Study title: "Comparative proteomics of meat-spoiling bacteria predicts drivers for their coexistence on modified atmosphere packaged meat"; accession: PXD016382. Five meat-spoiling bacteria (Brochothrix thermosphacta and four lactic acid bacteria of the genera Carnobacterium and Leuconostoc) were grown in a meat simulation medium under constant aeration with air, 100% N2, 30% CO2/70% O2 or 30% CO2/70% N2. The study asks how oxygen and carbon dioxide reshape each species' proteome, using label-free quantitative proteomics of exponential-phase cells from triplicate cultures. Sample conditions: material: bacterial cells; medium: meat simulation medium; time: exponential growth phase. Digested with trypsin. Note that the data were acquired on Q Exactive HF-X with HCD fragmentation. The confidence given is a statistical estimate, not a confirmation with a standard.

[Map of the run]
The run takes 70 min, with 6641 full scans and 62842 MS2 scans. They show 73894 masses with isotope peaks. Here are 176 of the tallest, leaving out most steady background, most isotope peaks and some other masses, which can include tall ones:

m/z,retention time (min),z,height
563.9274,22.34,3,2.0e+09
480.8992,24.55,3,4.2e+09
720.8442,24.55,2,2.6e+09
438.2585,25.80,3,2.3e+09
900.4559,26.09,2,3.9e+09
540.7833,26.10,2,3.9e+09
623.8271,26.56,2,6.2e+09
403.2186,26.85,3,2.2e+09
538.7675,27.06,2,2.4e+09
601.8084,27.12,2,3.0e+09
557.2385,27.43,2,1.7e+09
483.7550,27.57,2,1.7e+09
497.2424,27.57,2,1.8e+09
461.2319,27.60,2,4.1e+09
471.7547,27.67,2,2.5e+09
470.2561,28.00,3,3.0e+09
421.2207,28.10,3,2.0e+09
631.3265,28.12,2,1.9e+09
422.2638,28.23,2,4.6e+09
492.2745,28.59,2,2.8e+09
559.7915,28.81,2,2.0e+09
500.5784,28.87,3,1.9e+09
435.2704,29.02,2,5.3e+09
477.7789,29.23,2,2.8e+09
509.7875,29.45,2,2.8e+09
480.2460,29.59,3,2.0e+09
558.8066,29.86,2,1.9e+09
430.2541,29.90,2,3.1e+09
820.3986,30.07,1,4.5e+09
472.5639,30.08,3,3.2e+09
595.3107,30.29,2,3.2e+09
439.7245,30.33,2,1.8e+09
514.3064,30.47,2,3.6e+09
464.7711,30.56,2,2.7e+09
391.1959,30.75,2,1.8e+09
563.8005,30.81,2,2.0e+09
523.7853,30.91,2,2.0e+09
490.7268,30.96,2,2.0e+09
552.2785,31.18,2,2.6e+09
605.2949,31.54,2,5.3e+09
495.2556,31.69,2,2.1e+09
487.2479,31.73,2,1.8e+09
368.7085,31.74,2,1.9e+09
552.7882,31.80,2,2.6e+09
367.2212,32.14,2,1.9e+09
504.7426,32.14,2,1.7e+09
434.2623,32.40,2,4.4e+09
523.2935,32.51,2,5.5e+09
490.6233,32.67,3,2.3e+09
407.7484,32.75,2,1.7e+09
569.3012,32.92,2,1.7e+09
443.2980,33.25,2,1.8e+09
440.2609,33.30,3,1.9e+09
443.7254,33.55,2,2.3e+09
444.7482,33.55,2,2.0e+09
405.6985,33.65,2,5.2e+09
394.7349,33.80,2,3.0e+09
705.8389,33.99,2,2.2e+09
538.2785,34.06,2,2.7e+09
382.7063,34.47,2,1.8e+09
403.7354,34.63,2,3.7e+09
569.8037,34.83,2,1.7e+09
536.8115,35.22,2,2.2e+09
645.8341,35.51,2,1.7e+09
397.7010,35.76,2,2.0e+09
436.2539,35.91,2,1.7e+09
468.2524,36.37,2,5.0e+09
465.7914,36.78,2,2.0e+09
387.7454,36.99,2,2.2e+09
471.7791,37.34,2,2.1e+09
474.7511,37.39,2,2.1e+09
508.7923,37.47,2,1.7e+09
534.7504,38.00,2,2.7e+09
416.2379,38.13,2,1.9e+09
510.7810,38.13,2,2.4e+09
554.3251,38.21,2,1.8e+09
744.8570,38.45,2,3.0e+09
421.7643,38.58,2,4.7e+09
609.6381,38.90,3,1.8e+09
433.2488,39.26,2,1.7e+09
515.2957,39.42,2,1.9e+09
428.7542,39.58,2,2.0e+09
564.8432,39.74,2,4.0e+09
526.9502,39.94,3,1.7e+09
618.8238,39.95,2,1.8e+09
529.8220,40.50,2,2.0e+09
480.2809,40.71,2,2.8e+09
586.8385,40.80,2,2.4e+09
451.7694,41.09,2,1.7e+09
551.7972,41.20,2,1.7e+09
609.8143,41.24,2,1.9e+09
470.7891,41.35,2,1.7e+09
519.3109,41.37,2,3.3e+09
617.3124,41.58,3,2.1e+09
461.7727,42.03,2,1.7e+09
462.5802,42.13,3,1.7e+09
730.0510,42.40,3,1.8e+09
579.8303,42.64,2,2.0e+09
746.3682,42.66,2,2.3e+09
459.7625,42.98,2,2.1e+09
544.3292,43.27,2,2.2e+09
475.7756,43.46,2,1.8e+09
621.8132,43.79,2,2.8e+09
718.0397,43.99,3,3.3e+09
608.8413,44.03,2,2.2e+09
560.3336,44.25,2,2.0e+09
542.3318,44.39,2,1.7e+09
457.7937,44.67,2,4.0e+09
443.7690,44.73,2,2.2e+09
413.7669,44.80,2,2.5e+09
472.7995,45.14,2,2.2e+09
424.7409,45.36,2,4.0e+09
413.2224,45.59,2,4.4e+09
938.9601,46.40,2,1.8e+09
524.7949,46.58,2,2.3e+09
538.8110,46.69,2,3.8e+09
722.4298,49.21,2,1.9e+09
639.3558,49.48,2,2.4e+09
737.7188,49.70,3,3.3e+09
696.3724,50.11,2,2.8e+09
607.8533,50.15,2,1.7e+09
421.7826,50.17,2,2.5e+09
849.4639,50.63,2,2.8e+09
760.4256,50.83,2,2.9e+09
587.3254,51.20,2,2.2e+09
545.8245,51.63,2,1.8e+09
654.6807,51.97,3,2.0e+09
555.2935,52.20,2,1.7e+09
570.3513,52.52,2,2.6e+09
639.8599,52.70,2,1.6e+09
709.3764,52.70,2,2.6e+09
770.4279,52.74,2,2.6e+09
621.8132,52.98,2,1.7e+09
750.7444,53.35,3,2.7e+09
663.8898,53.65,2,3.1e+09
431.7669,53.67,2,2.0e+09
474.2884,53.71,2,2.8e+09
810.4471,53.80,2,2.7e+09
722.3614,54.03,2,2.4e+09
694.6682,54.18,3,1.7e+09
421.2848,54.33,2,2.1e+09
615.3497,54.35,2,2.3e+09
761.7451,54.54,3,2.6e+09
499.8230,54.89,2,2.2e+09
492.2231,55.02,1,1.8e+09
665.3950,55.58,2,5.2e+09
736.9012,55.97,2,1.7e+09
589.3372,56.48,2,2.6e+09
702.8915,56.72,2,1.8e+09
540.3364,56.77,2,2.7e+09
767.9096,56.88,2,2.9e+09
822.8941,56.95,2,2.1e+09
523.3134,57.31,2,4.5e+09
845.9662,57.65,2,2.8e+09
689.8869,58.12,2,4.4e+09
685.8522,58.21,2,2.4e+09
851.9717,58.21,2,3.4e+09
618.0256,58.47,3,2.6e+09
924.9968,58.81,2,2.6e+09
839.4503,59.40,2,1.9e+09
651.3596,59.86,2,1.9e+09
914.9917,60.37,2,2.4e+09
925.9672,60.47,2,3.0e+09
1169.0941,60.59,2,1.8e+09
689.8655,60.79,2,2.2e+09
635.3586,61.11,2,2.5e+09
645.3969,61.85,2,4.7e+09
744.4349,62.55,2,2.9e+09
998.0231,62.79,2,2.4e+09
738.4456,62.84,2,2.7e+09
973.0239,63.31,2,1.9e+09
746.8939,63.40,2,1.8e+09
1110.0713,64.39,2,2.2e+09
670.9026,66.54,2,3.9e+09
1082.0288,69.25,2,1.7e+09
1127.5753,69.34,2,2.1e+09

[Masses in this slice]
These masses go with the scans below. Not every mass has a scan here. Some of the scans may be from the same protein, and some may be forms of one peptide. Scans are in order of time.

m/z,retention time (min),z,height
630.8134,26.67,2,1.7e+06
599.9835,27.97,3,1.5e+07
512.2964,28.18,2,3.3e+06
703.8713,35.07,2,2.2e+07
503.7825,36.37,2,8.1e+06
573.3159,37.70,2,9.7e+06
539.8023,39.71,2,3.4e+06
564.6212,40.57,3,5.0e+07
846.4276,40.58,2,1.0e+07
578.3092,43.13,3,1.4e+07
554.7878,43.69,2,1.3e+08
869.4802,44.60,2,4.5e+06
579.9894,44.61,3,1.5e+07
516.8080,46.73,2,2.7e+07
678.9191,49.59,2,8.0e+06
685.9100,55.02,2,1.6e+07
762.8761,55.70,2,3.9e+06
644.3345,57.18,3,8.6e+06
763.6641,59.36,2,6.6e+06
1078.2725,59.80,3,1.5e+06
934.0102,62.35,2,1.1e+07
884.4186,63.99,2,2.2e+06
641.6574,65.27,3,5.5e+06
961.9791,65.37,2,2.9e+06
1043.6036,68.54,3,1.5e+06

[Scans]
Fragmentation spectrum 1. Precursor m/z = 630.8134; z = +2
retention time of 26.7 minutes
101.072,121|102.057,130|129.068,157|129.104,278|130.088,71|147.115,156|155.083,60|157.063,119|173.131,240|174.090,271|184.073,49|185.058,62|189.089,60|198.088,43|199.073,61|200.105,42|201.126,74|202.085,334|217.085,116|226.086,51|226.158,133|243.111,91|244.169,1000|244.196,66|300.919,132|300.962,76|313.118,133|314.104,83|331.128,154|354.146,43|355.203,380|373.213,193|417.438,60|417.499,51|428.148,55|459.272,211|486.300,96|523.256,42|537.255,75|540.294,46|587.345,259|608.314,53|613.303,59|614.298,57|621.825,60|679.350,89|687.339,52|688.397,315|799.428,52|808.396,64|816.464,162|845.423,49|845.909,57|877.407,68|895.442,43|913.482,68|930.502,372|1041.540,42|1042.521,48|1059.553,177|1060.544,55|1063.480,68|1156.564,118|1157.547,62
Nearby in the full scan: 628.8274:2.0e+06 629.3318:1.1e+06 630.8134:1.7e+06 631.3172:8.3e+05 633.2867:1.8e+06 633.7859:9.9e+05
Matched peaks: y1 +K = 147.115; y2 +P = 244.169; y3 +E = 373.213; y4 +I = 486.300; y5 +T = 587.345; y6 +T = 688.397; y7 +Q = 816.464; y8 +N = 930.502; y9 +E = 1059.553; b2 +NS = 202.085; b3 +E = 331.128; y1-H2O = 129.104; y1-NH3 = 130.088; y2-H2O = 226.158; y3-H2O = 355.203; y7-NH3 = 799.428; y8-NH3 = 913.482; y9-H2O = 1041.540; y9-NH3 = 1042.521; b2-H2O = 184.073; b2-NH3 = 185.058; b3-H2O = 313.118; b3-NH3 = 314.104; b4-NH3 = 428.148; a2 = 174.090; int. SE-CO = 189.089; int. SE-H2O = 199.073; int. SE = 217.085; int. NQ = 243.111; immonium Q = 101.072; immonium E = 102.057
Best hit: NSENQTTIEPK
ID confidence: firm

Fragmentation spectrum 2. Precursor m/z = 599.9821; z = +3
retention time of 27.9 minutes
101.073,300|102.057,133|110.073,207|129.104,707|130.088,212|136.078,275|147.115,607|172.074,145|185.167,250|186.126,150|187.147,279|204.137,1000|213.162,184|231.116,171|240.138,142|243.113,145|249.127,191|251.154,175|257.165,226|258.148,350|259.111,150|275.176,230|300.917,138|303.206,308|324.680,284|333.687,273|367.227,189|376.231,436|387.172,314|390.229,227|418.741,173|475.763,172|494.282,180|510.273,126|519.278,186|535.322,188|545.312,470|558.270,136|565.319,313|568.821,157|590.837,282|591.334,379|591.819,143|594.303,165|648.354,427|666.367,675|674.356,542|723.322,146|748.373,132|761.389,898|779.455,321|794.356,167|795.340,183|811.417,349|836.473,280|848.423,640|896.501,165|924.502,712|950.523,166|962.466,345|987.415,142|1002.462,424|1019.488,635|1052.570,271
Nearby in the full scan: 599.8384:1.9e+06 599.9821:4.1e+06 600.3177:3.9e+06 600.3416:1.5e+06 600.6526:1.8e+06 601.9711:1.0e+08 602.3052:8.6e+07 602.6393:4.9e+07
Matched peaks: y1 +K = 147.115; y2 +G = 204.137; y3 +V = 303.206; y5 +NQ = 545.312; y6 +E = 674.356; y7 +S = 761.389; y8 +S = 848.423; y9 +N = 962.466; y10 +G = 1019.488; b4 = 494.282; b5 +A = 565.319; b6 +T = 666.367; b6²⁺ = 333.687; b7 +I = 779.455; b7²⁺ = 390.229; b8 +G = 836.473; b8²⁺ = 418.741; b9 +N = 950.523; b9²⁺ = 475.763; b10²⁺ +S = 519.278; b14²⁺ = 748.373; y1-H2O = 129.104; y1-NH3 = 130.088; y2-H2O = 186.126; y10-NH3 = 1002.462; b6-H2O = 648.354; b6-H2O²⁺ = 324.680; b10-H2O²⁺ = 510.273; p-NH3³⁺ = 594.303; int. GN = 172.074; int. NQ = 243.113; int. HL = 251.154; immonium Q = 101.073; immonium E = 102.057; immonium H = 110.073
Best hit: KDHLATIGNSSENQVGK
ID confidence: firm

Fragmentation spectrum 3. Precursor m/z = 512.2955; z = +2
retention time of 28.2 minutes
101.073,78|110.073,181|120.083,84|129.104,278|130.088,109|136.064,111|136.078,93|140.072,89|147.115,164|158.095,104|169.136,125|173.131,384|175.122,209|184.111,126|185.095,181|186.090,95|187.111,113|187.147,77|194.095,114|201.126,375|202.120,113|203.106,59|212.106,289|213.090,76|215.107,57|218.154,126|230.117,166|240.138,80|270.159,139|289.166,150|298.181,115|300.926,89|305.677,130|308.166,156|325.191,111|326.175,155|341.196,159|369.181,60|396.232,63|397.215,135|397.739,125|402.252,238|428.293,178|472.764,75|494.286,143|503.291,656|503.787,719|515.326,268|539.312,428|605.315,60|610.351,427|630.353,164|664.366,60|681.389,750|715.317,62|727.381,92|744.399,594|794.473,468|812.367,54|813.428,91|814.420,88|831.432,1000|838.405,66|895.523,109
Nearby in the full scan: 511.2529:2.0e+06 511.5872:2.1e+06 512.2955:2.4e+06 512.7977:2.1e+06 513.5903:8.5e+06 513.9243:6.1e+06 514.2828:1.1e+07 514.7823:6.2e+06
Matched peaks: y1 +R = 175.122; y2 +N = 289.166; y3 +L = 402.252; y4 +H = 539.312; y4²⁺ = 270.159; y5 +A = 610.351; y5²⁺ = 305.677; y6 +A = 681.389; y6²⁺ = 341.196; y7 +I = 794.473; y7²⁺ = 397.739; y8 +T = 895.523; b2 +QT = 230.117; y1-NH3 = 158.095; y6-NH3 = 664.366; b2-H2O = 212.106; b2-NH3 = 213.090; b3-H2O = 325.191; b3-NH3 = 326.175; b4-H2O = 396.232; b4-NH3 = 397.215; b6-NH3 = 605.315; a1 = 101.073; a2 = 202.120; p-H2O²⁺ = 503.291; p-NH3²⁺ = 503.787; immonium H = 110.073
Best hit: QTIAAHLNR
ID confidence: firm

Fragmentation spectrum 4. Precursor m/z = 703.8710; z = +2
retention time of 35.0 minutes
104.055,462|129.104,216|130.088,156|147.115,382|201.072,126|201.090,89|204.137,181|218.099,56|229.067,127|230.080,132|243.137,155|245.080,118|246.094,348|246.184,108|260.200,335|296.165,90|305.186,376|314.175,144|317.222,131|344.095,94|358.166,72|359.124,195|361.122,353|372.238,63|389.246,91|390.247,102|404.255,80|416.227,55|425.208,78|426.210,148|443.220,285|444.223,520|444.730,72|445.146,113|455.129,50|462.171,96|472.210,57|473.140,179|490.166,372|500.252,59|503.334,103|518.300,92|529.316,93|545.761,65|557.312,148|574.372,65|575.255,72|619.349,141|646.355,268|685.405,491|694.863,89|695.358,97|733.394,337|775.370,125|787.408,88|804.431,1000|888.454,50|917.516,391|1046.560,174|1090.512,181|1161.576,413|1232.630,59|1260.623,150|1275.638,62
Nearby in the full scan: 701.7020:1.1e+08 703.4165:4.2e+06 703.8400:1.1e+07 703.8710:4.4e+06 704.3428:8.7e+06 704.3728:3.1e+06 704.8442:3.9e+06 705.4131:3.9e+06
Matched peaks: y1 +K = 147.115; y2 +V = 246.184; y3 +A = 317.222; y12²⁺ = 646.355; b7 = 775.370; b8 +L = 888.454; b8²⁺ = 444.730; b10 +SD = 1090.512; b10²⁺ = 545.761; b12 +AV = 1260.623; y1-H2O = 129.104; y1-NH3 = 130.088; a12 = 1232.630; p-H2O²⁺ = 694.863; p-NH3²⁺ = 695.358
Best hit: DRVSSTELSDAVK
ID confidence: firm
Likely co-fragmented peptide: MNDEIANTNVTGK/2 at m/z 703.84, with y2 = 204.137; b2 = 246.094; y3 = 305.186; b3 = 361.122; y4 = 404.255; b4 = 490.166; y5 = 518.300; y6 = 619.349; y7 = 733.394; y8 = 804.431; y9 = 917.516; y10 = 1046.560; y12 = 1275.638

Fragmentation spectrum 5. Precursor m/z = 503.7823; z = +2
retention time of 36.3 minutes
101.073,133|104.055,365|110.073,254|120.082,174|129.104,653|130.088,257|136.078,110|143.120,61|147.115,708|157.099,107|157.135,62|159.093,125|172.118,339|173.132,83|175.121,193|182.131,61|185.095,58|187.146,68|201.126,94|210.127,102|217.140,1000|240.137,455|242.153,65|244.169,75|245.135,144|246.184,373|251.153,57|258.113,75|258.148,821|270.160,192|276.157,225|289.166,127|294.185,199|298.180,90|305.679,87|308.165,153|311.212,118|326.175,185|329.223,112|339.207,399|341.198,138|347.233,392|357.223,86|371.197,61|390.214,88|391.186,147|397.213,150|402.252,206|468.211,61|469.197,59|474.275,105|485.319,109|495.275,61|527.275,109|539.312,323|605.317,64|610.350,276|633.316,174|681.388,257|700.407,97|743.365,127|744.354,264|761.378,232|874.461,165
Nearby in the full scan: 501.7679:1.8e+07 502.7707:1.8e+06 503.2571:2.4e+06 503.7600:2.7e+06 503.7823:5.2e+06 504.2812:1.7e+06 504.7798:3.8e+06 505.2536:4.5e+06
Compared with scan 3, this peptide measures about 17.03 Da lighter. The peaks in common include that scan's y2, y3, y4, y4²⁺, y5, y5²⁺, y6 and y6²⁺.
Matched peaks: y1 +R = 175.121; y2 +N = 289.166; y3 +L = 402.252; y4 +H = 539.312; y4²⁺ = 270.160; y5 +A = 610.350; y5²⁺ = 305.679; y6 +A = 681.388; y6²⁺ = 341.198; b3 +[Gln->pyro-Glu]-QTI = 326.175; b4 +A = 397.213; b6 +AH = 605.317; b3-H2O = 308.165; a2 = 185.095; a3 = 298.180; immonium Q = 101.073; immonium H = 110.073
Best hit: [Gln->pyro-Glu]-QTIAAHLNR
ID confidence: firm

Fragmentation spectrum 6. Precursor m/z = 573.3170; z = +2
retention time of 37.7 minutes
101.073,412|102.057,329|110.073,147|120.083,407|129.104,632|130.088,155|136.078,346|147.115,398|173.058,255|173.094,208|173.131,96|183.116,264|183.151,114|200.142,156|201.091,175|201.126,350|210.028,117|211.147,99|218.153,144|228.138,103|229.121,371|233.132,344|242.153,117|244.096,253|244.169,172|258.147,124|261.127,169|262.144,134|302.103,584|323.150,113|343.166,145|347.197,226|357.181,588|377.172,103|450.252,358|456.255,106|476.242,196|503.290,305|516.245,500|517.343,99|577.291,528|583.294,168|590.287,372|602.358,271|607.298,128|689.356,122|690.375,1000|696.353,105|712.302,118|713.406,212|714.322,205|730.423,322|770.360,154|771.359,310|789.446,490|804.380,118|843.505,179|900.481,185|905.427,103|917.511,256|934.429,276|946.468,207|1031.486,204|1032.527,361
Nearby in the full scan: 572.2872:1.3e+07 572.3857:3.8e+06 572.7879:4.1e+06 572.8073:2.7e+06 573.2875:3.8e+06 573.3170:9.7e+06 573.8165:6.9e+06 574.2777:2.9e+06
Matched peaks: y1 +K = 147.115; y3 +AE = 347.197; y4 +E = 476.242; y5 +T = 577.291; y6 +L = 690.375; y7 +V = 789.446; y8 +Q = 917.511; y9 +D = 1032.527; b2 +LD = 229.121; b3 +Q = 357.181; b4 +V = 456.255; y1-H2O = 129.104; y1-NH3 = 130.088; y2-H2O = 258.147; y8-NH3 = 900.481; y8-H2O²⁺ = 450.252; a2 = 201.126; int. DQV = 343.166; immonium Q = 101.073; immonium E = 102.057
Best hit: LDQVLTEAEK
ID confidence: firm
Likely co-fragmented peptide: TTHTAAMVTDVGGVDDK/3 at m/z 573.28, with y2 = 262.144; y3 = 377.172; b6 = 583.294; y6 = 590.287; y7 = 689.356; y8 = 804.380; y9 = 905.427

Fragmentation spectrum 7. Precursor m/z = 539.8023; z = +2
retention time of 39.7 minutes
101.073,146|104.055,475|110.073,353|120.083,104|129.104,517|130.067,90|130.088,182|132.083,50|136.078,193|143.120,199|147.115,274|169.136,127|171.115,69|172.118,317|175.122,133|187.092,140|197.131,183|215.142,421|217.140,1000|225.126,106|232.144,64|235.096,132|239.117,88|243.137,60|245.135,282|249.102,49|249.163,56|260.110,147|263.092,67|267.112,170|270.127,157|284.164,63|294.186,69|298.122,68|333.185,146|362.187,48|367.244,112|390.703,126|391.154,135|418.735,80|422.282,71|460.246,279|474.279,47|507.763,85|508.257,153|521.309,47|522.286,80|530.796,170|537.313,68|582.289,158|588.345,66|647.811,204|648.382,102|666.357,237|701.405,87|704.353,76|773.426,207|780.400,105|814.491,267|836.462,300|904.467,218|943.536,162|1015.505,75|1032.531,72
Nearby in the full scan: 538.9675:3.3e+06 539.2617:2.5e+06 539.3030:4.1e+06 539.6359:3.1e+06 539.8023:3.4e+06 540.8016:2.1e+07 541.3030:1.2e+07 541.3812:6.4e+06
Matched peaks: y1 +K = 147.115; y2 +F = 294.186; y3 +K = 422.282; y4 +D = 537.313; y5 +E = 666.357; y7 +GI = 836.462; y7²⁺ = 418.735; b2 +EL = 243.137; y1-H2O = 129.104; y1-NH3 = 130.088; b2-H2O = 225.126; a2 = 215.142; p-H2O²⁺ = 530.796; immonium F = 120.083
Best hit: ELGIEDKFK
ID confidence: firm

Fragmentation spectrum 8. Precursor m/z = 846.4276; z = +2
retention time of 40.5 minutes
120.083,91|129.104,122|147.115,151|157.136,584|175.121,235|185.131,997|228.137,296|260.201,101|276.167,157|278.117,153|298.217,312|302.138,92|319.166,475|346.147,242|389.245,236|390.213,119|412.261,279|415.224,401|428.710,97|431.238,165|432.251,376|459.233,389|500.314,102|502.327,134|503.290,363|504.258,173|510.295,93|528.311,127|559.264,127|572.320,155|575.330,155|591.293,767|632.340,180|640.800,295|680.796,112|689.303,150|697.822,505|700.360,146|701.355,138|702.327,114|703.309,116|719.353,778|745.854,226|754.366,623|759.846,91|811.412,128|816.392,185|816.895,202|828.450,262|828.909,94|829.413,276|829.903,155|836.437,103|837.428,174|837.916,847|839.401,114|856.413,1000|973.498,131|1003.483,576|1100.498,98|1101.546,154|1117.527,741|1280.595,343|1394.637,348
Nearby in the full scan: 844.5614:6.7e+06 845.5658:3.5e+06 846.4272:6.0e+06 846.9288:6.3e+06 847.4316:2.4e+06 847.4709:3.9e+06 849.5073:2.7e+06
Matched peaks: y1 +R = 175.121; y2 +T = 276.167; y3 +N = 390.213; y4 +N = 504.258; y5 +S = 591.293; y6 +Q = 719.353; y7 +H = 856.413; y7²⁺ = 428.710; y8 +F = 1003.483; y9 +N = 1117.527; y9²⁺ = 559.264; y10 +Y = 1280.595; y10²⁺ = 640.800; y11 +N = 1394.637; y11²⁺ = 697.822; y12²⁺ +L = 754.366; b2 +AL = 185.131; b3 +L = 298.217; b4 +N = 412.261; b5 +Y = 575.330; b7 +NF = 836.437; b8 +H = 973.498; y6-NH3 = 702.327; y9-NH3 = 1100.498; y11-NH3²⁺ = 689.303; y12-NH3²⁺ = 745.854; a2 = 157.136; p-H2O²⁺ = 837.428; p-NH3²⁺ = 837.916; int. LN = 228.137; int. NY = 278.117; immonium F = 120.083
Best hit: ALLNYNFHQSNNTR
ID confidence: firm

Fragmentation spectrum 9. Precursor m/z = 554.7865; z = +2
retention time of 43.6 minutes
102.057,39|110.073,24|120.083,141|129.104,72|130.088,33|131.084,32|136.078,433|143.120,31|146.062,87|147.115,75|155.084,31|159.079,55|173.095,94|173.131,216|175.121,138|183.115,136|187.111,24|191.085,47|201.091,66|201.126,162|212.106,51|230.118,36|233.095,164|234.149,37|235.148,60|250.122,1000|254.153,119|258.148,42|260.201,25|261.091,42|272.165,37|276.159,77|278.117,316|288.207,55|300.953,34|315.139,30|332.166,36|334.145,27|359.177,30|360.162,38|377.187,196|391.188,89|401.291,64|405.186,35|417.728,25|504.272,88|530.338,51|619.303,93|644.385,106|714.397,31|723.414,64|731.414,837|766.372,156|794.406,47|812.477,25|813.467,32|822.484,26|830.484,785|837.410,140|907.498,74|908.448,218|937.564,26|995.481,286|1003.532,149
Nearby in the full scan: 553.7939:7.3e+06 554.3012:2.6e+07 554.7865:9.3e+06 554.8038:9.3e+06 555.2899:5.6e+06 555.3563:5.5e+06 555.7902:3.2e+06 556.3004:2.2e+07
Matched peaks: y1 +K = 147.115; y2 +E = 276.159; y3 +D = 391.188; y4 +I = 504.272; y5 +D = 619.303; y6 +F = 766.372; y7 +A = 837.410; y8 +A = 908.448; y9 +S = 995.481; b2 +IS = 201.126; b3 +A = 272.165; y1-H2O = 129.104; y1-NH3 = 130.088; y2-H2O = 258.148; b2-H2O = 183.115; b3-H2O = 254.153; a2 = 173.131; int. SAA-H2O = 212.106; int. SAA = 230.118; int. AFD = 334.145; int. AAFD = 405.186; immonium E = 102.057; immonium F = 120.083
Best hit: ISAAFDIDEK
ID confidence: firm
Likely co-fragmented peptide: NYVSNELLR/2 at m/z 554.30, with y1 = 175.121; b2 = 278.117; y2 = 288.207; b3 = 377.187; y3 = 401.291; y4 = 530.338; y5 = 644.385; y6 = 731.414; y7 = 830.484

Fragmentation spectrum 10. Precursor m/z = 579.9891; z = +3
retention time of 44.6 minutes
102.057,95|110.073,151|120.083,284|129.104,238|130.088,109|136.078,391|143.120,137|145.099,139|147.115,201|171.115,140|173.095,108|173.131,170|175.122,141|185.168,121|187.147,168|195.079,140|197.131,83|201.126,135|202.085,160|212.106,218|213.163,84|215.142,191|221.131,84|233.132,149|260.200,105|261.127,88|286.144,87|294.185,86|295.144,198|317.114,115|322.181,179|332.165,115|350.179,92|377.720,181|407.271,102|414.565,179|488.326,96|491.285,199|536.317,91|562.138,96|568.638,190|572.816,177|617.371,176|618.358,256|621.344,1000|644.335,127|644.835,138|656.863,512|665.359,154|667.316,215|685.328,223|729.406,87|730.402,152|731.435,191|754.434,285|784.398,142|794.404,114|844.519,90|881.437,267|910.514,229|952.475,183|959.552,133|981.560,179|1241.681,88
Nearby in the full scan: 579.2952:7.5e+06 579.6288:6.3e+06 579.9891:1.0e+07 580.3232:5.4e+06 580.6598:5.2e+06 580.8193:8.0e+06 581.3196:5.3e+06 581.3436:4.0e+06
Matched peaks: y1 +R = 175.122; y4 +VTL = 488.326; y5 +E = 617.371; y6 +H = 754.434; y6²⁺ = 377.720; y8 +GV = 910.514; y9 +A = 981.560; y9²⁺ = 491.285; y10²⁺ +Y = 572.816; y11 +P = 1241.681; y11²⁺ = 621.344; y12²⁺ +A = 656.863; b2 +NP = 212.106; b2-NH3 = 195.079; b3-H2O = 295.144; int. APY = 332.165; immonium E = 102.057; immonium H = 110.073; immonium Y = 136.078
Best hit: NPTIAPYAGVHEVTLR
ID confidence: firm
Likely co-fragmented peptide: KYYETVASEEEFLK/3 at m/z 579.29, with y1 = 147.115; y2 = 260.200; y3 = 407.271; y4 = 536.317; y5 = 665.359; b5 = 685.328; b6 = 784.398; y6 = 794.404; y7 = 881.437; y8 = 952.475

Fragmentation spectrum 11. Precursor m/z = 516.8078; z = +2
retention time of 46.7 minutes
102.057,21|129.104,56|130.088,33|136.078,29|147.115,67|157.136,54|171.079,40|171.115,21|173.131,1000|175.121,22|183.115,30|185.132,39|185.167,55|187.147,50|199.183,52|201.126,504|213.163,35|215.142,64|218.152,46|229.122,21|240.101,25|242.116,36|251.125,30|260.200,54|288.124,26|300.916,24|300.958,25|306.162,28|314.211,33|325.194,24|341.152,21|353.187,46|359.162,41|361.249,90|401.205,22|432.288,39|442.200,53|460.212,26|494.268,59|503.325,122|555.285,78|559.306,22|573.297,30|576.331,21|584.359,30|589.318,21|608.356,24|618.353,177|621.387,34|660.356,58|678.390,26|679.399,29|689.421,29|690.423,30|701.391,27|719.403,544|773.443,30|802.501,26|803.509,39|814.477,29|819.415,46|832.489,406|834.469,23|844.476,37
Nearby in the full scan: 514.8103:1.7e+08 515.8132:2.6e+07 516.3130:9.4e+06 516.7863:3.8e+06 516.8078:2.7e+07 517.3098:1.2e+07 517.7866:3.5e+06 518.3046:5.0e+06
Matched peaks: y1 +K = 147.115; y2 +L = 260.200; y3 +T = 361.249; y4 +A = 432.288; y5 +A = 503.325; y6 +D = 618.353; y7 +T = 719.403; y8 +I = 832.489; b2 +SL = 201.126; b3 +I = 314.211; y1-H2O = 129.104; y1-NH3 = 130.088; y7-H2O = 701.391; y8-H2O = 814.477; b2-H2O = 183.115; a2 = 173.131; int. IT-CO = 187.147; int. IT = 215.142; int. TDA = 288.124; int. TDAA = 359.162; int. ITDA = 401.205
Best hit: SLITDAATLK
ID confidence: firm

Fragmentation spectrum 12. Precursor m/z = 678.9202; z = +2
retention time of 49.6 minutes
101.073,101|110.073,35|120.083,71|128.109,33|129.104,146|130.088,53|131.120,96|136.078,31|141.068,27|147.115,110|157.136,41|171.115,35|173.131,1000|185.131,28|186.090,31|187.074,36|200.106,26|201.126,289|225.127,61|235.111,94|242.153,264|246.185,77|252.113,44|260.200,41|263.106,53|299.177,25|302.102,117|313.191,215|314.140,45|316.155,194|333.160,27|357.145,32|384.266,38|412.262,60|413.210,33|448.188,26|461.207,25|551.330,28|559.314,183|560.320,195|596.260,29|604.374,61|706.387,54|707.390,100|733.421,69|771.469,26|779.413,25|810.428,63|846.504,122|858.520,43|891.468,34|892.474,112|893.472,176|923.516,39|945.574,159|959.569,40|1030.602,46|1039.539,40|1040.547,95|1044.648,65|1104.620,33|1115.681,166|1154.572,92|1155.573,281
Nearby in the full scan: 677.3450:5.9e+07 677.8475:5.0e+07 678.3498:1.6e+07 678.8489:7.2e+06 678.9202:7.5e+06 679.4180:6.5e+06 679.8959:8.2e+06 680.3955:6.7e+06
Matched peaks: y1 +K = 147.115; y2 +L = 260.200; y6 = 604.374; y7 +E = 733.421; y8 +I = 846.504; y9 +V = 945.574; y10 +V = 1044.648; y11 +A = 1115.681; b2 +LQ = 242.153; b3 +A = 313.191; b4 +V = 412.262; y1-H2O = 129.104; y1-NH3 = 130.088; b2-NH3 = 225.127; a4 = 384.266; int. QAV = 299.177; immonium Q = 101.073
Best hit: LQAVVIEGSTVLK
ID confidence: firm
Likely co-fragmented peptide: TVDFGQFPTDVK/2 at m/z 677.35, with b2 = 201.126; y2 = 246.185; b3 = 316.155; y5 = 559.314; y6 = 706.387; y8 = 891.468

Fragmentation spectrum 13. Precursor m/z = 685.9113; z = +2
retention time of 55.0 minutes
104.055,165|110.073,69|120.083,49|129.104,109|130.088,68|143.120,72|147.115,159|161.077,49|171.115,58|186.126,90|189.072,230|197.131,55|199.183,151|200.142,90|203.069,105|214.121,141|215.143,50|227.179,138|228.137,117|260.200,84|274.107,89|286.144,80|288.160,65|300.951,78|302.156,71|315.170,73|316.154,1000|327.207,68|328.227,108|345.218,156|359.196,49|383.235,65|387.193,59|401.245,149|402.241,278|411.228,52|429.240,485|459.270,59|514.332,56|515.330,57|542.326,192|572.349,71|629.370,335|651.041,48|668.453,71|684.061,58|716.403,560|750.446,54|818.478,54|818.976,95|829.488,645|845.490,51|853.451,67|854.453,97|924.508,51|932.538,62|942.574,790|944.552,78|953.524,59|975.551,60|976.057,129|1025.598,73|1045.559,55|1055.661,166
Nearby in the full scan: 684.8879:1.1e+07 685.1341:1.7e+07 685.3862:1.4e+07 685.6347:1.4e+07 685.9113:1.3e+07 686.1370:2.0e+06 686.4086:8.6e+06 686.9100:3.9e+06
Matched peaks: y1 +K = 147.115; y3 +PT = 345.218; y4 +G = 402.241; y5 +L = 515.330; y6 +G = 572.349; y7 +G = 629.370; y8 +S = 716.403; y9 +L = 829.488; y10 +I = 942.574; y11 +I = 1055.661; b2 +SD = 203.069; b3 +L = 316.154; b4 +I = 429.240; b5 +I = 542.326; y1-H2O = 129.104; y1-NH3 = 130.088; y3-H2O = 327.207; b4-H2O = 411.228; a3 = 288.160; a4 = 401.245; a5 = 514.332; int. GL-CO = 143.120; int. GL = 171.115; int. LI-CO = 199.183; int. LI = 227.179; int. GGL = 228.137; int. LSGG = 315.170
Best hit: SDLIILSGGLGPTK
ID confidence: good

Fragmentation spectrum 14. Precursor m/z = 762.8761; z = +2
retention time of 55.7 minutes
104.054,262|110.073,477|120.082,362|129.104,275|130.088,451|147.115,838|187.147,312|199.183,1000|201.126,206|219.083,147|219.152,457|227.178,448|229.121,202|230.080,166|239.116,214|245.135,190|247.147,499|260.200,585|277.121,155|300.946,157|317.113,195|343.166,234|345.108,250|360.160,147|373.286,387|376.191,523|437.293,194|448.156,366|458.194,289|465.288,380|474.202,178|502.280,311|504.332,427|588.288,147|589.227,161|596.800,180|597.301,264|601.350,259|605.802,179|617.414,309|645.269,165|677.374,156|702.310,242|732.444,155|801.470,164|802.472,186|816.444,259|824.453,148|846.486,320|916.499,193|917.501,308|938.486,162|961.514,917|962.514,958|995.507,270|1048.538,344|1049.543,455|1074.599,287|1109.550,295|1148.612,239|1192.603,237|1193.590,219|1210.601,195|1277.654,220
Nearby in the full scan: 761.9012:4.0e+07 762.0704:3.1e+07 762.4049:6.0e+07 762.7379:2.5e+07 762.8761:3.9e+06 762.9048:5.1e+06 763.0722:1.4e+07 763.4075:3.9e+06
Matched peaks: y1 +K = 147.115; y2 +L = 260.200; y6 = 816.444; b2 +MS = 219.083; b4 +ND = 448.156; y1-H2O = 129.104; y1-NH3 = 130.088; immonium M = 104.054; immonium F = 120.082
Best hit: MSNDIFNQQWLK isolated at M+1
ID confidence: tentative
Alternatives: MSNDIFN[Deamidated]QQWLK, speculative

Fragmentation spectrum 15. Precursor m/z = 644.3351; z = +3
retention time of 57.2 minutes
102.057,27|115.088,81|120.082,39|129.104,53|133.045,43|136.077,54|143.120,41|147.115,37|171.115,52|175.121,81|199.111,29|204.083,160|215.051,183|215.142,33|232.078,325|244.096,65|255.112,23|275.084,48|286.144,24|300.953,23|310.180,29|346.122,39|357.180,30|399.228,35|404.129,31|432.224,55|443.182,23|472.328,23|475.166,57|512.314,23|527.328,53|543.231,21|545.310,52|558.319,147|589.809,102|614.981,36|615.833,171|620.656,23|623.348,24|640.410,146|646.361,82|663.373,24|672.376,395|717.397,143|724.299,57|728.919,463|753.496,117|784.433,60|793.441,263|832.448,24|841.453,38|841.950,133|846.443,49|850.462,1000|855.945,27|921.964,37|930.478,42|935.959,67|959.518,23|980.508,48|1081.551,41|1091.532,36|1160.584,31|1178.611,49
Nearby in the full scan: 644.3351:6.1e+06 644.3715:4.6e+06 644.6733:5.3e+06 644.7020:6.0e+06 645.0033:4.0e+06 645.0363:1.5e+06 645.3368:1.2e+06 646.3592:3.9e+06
Matched peaks: y1 +R = 175.121; y3 +QE = 432.224; y4 +I = 545.310; y5 +T = 646.361; y6 +A = 717.397; y7 +E = 846.443; y9²⁺ +RL = 558.319; y10²⁺ +D = 615.833; y11²⁺ +L = 672.376; y12²⁺ +L = 728.919; y13²⁺ +E = 793.441; y14²⁺ +N = 850.462; y15²⁺ +C[Carbamidomethyl] = 930.478; y15³⁺ = 620.656; b2 +AC[Carbamidomethyl] = 232.078; b3 +N = 346.122; b4 +E = 475.166; y11-H2O²⁺ = 663.373; y13-H2O²⁺ = 784.433; y14-H2O²⁺ = 841.453; y14-NH3²⁺ = 841.950; y15-NH3²⁺ = 921.964; a2 = 204.083; int. TI = 215.142; int. NE = 244.096; int. C[Carbamidomethyl]N = 275.084; int. NEL = 357.180; int. C[Carbamidomethyl]NE = 404.129; immonium E = 102.057; immonium C(cam) = 133.045
Best hit: AC[Carbamidomethyl]NELLDRLEATIQER
ID confidence: firm

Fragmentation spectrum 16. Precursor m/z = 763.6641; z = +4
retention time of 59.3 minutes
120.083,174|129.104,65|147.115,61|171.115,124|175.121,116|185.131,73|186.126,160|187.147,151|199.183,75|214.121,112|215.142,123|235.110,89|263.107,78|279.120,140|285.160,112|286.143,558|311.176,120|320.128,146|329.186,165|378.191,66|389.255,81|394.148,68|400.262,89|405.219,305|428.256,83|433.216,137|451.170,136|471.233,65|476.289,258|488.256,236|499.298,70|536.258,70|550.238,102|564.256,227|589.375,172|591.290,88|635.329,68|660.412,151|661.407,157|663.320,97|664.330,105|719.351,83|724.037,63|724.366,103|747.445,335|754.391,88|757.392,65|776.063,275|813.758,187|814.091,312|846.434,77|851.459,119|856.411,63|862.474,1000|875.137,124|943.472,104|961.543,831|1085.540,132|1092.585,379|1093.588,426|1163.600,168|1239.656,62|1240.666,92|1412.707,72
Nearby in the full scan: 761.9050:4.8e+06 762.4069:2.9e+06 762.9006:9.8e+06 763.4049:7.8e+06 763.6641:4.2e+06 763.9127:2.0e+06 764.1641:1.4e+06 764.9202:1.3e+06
Matched peaks: y1 +R = 175.121; y5 = 591.290; y6 +Q = 719.351; y7 +H = 856.411; y7³⁺ = 286.143; y14²⁺ = 846.434; y16²⁺ +GH = 943.472; y19²⁺ +GNL = 1085.540; y19³⁺ = 724.037; y21²⁺ +GV = 1163.600; y21³⁺ = 776.063; y22³⁺ +I = 813.758; y23³⁺ +L = 851.459; y24³⁺ +A = 875.137; b2 +LT = 215.142; b3 +N = 329.186; b4 +V = 428.256; b5 +A = 499.298; b3-H2O = 311.176; a2 = 187.147; a4 = 400.262; int. GVG = 214.121; int. NVA = 285.160; immonium F = 120.083; y19³⁺ 13C = 724.366; y22³⁺ 13C = 814.091
Best hit: LTNVALIGVGNLGHALLNYNFHQSNNTR isolated at M+1
ID confidence: good

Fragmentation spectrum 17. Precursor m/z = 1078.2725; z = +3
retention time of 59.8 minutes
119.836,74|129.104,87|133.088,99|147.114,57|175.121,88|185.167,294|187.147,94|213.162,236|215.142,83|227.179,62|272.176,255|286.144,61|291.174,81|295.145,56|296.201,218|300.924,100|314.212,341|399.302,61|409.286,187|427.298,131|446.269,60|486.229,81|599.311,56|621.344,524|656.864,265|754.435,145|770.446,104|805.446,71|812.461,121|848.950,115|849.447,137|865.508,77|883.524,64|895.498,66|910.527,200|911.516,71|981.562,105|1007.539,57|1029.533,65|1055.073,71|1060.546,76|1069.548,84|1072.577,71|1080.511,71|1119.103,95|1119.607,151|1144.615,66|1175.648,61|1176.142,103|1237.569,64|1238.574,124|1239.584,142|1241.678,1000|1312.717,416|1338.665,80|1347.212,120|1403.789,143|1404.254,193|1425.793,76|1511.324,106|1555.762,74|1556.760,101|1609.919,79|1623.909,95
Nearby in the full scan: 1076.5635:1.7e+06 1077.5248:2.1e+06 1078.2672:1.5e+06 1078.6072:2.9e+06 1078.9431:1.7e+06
Relative to scan 10, this peptide measures about 1494.85 Da heavier. Shared peaks include scan 10's y1, y6, y8, y9, y11, y11²⁺ and y12²⁺.
Matched peaks: y1 +R = 175.121; y6 = 754.435; y8 +GV = 910.527; y9 +A = 981.562; y10 +Y = 1144.615; y11 +P = 1241.678; y11²⁺ = 621.344; y12 +A = 1312.717; y12²⁺ = 656.864; y13 +I = 1425.793; y15 +PT = 1623.909; y15²⁺ = 812.461; y20²⁺ = 1119.103; y21²⁺ +I = 1175.648; y24²⁺ +DDL = 1347.212; b2 +LV = 213.162; b3 +T = 314.212; b4 +I = 427.298; b7 +LDD = 770.446; b8 +L = 883.524; b14 = 1609.919; b14²⁺ = 805.446; b3-H2O = 296.201; b4-H2O = 409.286; b8-H2O = 865.508; b16-H2O²⁺ = 895.498; a2 = 185.167; a4 = 399.302; int. TI-CO = 187.147; int. TI = 215.142; int. IL = 227.179; y20²⁺ 13C = 1119.607; y21²⁺ 13C = 1176.142
Best hit: LVTILDDLIENQKNPTIAPYAGVHEVTLR
ID confidence: firm

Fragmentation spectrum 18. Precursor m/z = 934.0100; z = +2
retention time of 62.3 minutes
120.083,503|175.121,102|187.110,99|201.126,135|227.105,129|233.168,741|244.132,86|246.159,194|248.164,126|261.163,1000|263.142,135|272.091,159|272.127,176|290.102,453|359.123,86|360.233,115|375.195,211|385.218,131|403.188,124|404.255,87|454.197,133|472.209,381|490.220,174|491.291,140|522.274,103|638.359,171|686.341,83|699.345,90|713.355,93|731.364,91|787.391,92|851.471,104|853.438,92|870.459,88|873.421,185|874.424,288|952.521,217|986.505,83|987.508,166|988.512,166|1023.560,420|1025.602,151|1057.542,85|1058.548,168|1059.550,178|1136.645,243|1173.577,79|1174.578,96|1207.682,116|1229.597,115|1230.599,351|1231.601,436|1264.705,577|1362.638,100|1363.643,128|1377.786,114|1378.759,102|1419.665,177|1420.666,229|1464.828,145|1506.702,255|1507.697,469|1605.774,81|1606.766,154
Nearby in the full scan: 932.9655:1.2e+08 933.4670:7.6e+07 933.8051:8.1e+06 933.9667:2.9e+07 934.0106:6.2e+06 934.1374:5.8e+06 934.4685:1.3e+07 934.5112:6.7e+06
Matched peaks: y2 +TK = 248.164; y4 +GV = 404.255; y5 +S = 491.291; y6 +F = 638.359; y8 +NV = 851.471; y9 +T = 952.521; y10 +A = 1023.560; y11 +I = 1136.645; y12 +A = 1207.682; y13 +G = 1264.705; y14 +I = 1377.786; y15 +S = 1464.828; b3 +SSD = 290.102; b4 +I = 403.188; b5 +S = 490.220; b8 +IGA = 731.364; b3-H2O = 272.091; b5-H2O = 472.209; b8-H2O = 713.355; a4 = 375.195; int. SGV = 244.132; immonium F = 120.083
Best hit: SSDISIGAIATNVFSGVTK
ID confidence: firm
Likely co-fragmented peptide: FLVSGMGDALSTYFEAR/2 at m/z 932.46, with y1 = 175.121; y2 = 246.159; b2 = 261.163; b3 = 360.233; y4 = 522.274; y7 = 873.421; y8 = 986.505; y9 = 1057.542; y11 = 1229.597

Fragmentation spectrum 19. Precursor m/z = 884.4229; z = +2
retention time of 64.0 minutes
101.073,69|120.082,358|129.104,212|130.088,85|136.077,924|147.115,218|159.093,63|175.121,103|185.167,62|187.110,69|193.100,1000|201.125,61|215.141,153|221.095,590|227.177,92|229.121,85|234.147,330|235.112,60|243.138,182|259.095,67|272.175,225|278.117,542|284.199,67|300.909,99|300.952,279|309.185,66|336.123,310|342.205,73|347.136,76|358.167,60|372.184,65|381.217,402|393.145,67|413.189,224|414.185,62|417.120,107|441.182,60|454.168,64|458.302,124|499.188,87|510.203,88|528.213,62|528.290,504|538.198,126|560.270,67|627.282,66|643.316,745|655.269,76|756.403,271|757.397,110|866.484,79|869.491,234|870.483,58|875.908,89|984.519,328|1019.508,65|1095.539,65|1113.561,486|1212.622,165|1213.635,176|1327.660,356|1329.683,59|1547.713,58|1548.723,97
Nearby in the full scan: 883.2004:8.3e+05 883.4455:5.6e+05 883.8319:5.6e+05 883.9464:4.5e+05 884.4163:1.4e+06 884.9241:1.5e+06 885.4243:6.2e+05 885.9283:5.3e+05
Matched peaks: y1 +K = 147.115; y2 +S = 234.147; y3 +F = 381.217; y4 +F = 528.290; y5 +N[Deamidated] = 643.316; y6 +L = 756.403; y7 +L = 869.491; y8 +D = 984.519; y9 +E = 1113.561; y10 +V = 1212.622; y11 +D = 1327.660; b2 +GY = 221.095; b3 +G = 278.117; b4 +Y = 441.182; y1-H2O = 129.104; y1-NH3 = 130.088; y9-H2O = 1095.539; b5-H2O = 538.198; a2 = 193.100; a4 = 413.189; p-NH3²⁺ = 875.908; int. VE-CO = 201.125; int. LL = 227.177; int. VE = 229.121; int. FS = 235.112; int. GYD = 336.123; int. DLL = 342.205; int. EDL = 358.167; int. YGYD = 499.188; immonium F = 120.082; immonium Y = 136.077; y10 13C = 1213.635
Best hit: GYGYDVEDLLN[Deamidated]FFSK
ID confidence: firm

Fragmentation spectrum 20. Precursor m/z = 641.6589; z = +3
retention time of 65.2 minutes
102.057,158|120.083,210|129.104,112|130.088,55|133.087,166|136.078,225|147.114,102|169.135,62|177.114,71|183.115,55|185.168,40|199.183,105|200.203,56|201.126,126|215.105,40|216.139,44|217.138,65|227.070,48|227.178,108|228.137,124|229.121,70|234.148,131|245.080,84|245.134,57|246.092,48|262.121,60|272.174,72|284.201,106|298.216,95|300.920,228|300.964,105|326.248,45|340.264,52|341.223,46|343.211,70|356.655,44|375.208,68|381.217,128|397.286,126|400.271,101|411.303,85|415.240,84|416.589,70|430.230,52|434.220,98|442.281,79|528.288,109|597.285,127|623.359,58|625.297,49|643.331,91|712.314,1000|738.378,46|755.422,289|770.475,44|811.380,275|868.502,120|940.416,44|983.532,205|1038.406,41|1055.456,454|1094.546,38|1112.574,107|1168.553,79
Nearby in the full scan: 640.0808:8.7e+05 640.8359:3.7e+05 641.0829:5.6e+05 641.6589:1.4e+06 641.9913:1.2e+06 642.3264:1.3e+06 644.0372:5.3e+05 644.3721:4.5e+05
Compared with scan 19, this peptide measures about 155.12 Da heavier. The peaks in common include scan 19's y1, y2, y3 and y4.
Matched peaks: y1 +K = 147.114; y2 +S = 234.148; y3 +F = 381.217; y4 +F = 528.288; y6 +LN = 755.422; y7 +L = 868.502; y8 +D = 983.532; y9 +E = 1112.574; b4 = 434.220; b5 +Y = 597.285; b6 +D = 712.314; b7 +V = 811.380; b9 +ED = 1055.456; y1-H2O = 129.104; y1-NH3 = 130.088; y2-H2O = 216.139; int. LL-CO = 199.183; int. VE-CO = 201.126; int. DV = 215.105; int. ED-H2O = 227.070; int. LL = 227.178; int. LN = 228.137; int. VE = 229.121; int. ED = 245.080; int. NF = 262.121; int. LLN = 341.223; int. LNF = 375.208; immonium E = 102.057; immonium F = 120.083; immonium Y = 136.078
Best hit: RGYGYDVEDLLNFFSK
ID confidence: firm

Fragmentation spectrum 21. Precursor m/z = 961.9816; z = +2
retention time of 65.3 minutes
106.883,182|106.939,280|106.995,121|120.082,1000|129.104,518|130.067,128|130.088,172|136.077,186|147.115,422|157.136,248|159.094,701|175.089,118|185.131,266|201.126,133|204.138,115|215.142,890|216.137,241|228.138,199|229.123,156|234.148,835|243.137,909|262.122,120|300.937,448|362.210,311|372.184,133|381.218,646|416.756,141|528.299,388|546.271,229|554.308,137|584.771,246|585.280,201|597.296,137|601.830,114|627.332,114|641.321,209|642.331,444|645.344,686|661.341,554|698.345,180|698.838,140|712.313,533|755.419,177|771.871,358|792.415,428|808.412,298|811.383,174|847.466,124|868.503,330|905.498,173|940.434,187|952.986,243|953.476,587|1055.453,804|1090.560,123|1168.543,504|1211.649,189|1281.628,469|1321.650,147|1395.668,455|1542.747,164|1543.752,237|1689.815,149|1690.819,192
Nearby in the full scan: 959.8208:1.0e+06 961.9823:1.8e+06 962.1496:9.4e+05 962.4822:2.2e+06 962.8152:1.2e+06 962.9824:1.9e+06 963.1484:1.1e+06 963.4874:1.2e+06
The same neutral mass as scan 20, in a different charge state and at about the same time. Recurring here: scan 20's b6, b7, b9, y1, y2, y3, y6 and y7.
Matched peaks: y1 +K = 147.115; y2 +S = 234.148; y3 +F = 381.218; y5 +NF = 642.331; y6 +L = 755.419; y7 +L = 868.503; y10 +VED = 1211.649; b6 = 712.313; b7 +V = 811.383; b8 +E = 940.434; b9 +D = 1055.453; b10 +L = 1168.543; b10²⁺ = 584.771; b11 +L = 1281.628; b11²⁺ = 641.321; b12 +N = 1395.668; b12²⁺ = 698.345; b13 +F = 1542.747; b13²⁺ = 771.871; b14 +F = 1689.815; y1-H2O = 129.104; y1-NH3 = 130.088; y2-H2O = 216.137; p-H2O²⁺ = 952.986; p-NH3²⁺ = 953.476; int. VE-CO = 201.126; int. LN = 228.138; int. VE = 229.123; int. NF = 262.122; immonium F = 120.082; immonium Y = 136.077; b13 13C = 1543.752; b14 13C = 1690.819
Best hit: RGYGYDVEDLLNFFSK
ID confidence: firm

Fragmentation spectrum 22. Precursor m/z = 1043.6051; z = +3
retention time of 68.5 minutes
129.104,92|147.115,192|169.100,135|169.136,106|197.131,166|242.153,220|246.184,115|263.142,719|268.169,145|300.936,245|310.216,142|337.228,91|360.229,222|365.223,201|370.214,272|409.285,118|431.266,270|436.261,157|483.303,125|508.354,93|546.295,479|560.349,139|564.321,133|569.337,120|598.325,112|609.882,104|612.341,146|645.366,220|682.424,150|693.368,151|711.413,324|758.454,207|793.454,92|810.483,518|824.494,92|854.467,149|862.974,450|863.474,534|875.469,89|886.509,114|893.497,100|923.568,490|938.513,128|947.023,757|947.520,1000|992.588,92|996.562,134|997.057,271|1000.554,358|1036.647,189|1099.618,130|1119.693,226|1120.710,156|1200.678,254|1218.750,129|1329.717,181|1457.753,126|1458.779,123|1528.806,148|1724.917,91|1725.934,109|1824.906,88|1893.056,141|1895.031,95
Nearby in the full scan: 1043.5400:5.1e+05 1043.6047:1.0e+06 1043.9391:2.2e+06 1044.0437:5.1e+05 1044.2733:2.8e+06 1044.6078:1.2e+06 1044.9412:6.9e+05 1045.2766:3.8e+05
Matched peaks: y1 +K = 147.115; y2 +V = 246.184; y3 +N = 360.229; y4 +A = 431.266; y5 +D = 546.295; y6 +V = 645.366; y7 +L = 758.454; y8 +Q = 886.509; y9 +N = 1000.554; y10 +V = 1099.618; y11 +T = 1200.678; y12 +E = 1329.717; y14 +AQ = 1528.806; y16 +PV = 1724.917; y16²⁺ = 862.974; y18 +PA = 1893.056; y18²⁺ = 947.023; y19²⁺ +V = 996.562; b2 +LQ = 242.153; b3 +Q = 370.214; b4 +I = 483.303; b5 +E = 612.341; b6 +V = 711.413; b7 +V = 810.483; b8 +I = 923.568; b9 +L = 1036.647; y1-H2O = 129.104; y16-NH3²⁺ = 854.467; y18-NH3²⁺ = 938.513; b7-NH3 = 793.454; b10-H2O = 1119.693; b11-H2O = 1218.750; int. PA = 169.100; int. VP-CO = 169.136; int. VP = 197.131; int. VPA = 268.169; int. VPAP = 365.223; int. PAPVA = 436.261; int. PAPVAQ = 564.321; y16²⁺ 13C = 863.474; y18²⁺ 13C = 947.520; y19²⁺ 13C = 997.057; y16 13C = 1725.934
Best hit: LQQIEVVILTVPAPVAQETVNQLVDANVK
ID confidence: firm

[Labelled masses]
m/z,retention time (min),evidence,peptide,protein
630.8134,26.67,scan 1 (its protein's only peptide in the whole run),NSENQTTIEPK,FMN-binding protein (A0AAW9KAP3) (rests on one peptide)
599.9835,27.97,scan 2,KDHLATIGNSSENQVGK,AI-2E family transporter (A0AAW9JPD7)
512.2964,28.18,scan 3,QTIAAHLNR,cinA
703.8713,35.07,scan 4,DRVSSTELSDAVK,rex
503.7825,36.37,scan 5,[Gln->pyro-Glu]-QTIAAHLNR,cinA
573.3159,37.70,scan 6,LDQVLTEAEK,cinA
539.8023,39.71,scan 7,ELGIEDKFK,AI-2E family transporter (A0AAW9JPD7)
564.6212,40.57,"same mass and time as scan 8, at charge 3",ALLNYNFHQSNNTR,rex
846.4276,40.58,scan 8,ALLNYNFHQSNNTR,rex
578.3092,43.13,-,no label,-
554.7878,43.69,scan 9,ISAAFDIDEK,rex
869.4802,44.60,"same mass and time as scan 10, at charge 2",NPTIAPYAGVHEVTLR,cinA
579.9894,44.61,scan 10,NPTIAPYAGVHEVTLR,cinA
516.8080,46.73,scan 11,SLITDAATLK,cinA
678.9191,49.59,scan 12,LQAVVIEGSTVLK,cinA
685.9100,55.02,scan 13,SDLIILSGGLGPTK,cinA
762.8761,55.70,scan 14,MSNDIFNQQWLK isolated at M+1 (uncertain),"AI-2E family transporter (A0AAW9JPD7), if the peptide is right"
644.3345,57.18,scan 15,AC[Carbamidomethyl]NELLDRLEATIQER,cinA
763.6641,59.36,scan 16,LTNVALIGVGNLGHALLNYNFHQSNNTR isolated at M+1,rex
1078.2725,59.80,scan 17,LVTILDDLIENQKNPTIAPYAGVHEVTLR,cinA
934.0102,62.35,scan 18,SSDISIGAIATNVFSGVTK,AI-2E family transporter (A0AAW9JPD7)
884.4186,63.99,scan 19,GYGYDVEDLLN[Deamidated]FFSK,rex
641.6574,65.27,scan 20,RGYGYDVEDLLNFFSK,rex
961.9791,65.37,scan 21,RGYGYDVEDLLNFFSK,rex
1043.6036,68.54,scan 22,LQQIEVVILTVPAPVAQETVNQLVDANVK,rex

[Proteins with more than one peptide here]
- Scans 2, 7 and 18: 3 peptides of AI-2E family transporter (RAK27_07510, A0AAW9JPD7). These scans cover residues 130-157 and 359-375 of its 375 residues. Scan 14 may belong here too.
- Scans 3, 5, 6, 10, 11, 12, 13, 15 and 17: 8 peptides of Putative competence-damage inducible protein (cinA, A0AAW9JPA7). These scans cover residues 49-58, 60-73, 79-97, 116-128, 193-221 and 231-246 of its 419 residues.
- Scans 4, 8, 9, 16, 19, 20, 21 and 22: 7 peptides of Redox-sensing transcriptional repressor Rex (rex, A0AAW9JT97). These scans cover residues 30-42, 61-76, 83-120 and 143-171 of its 217 residues.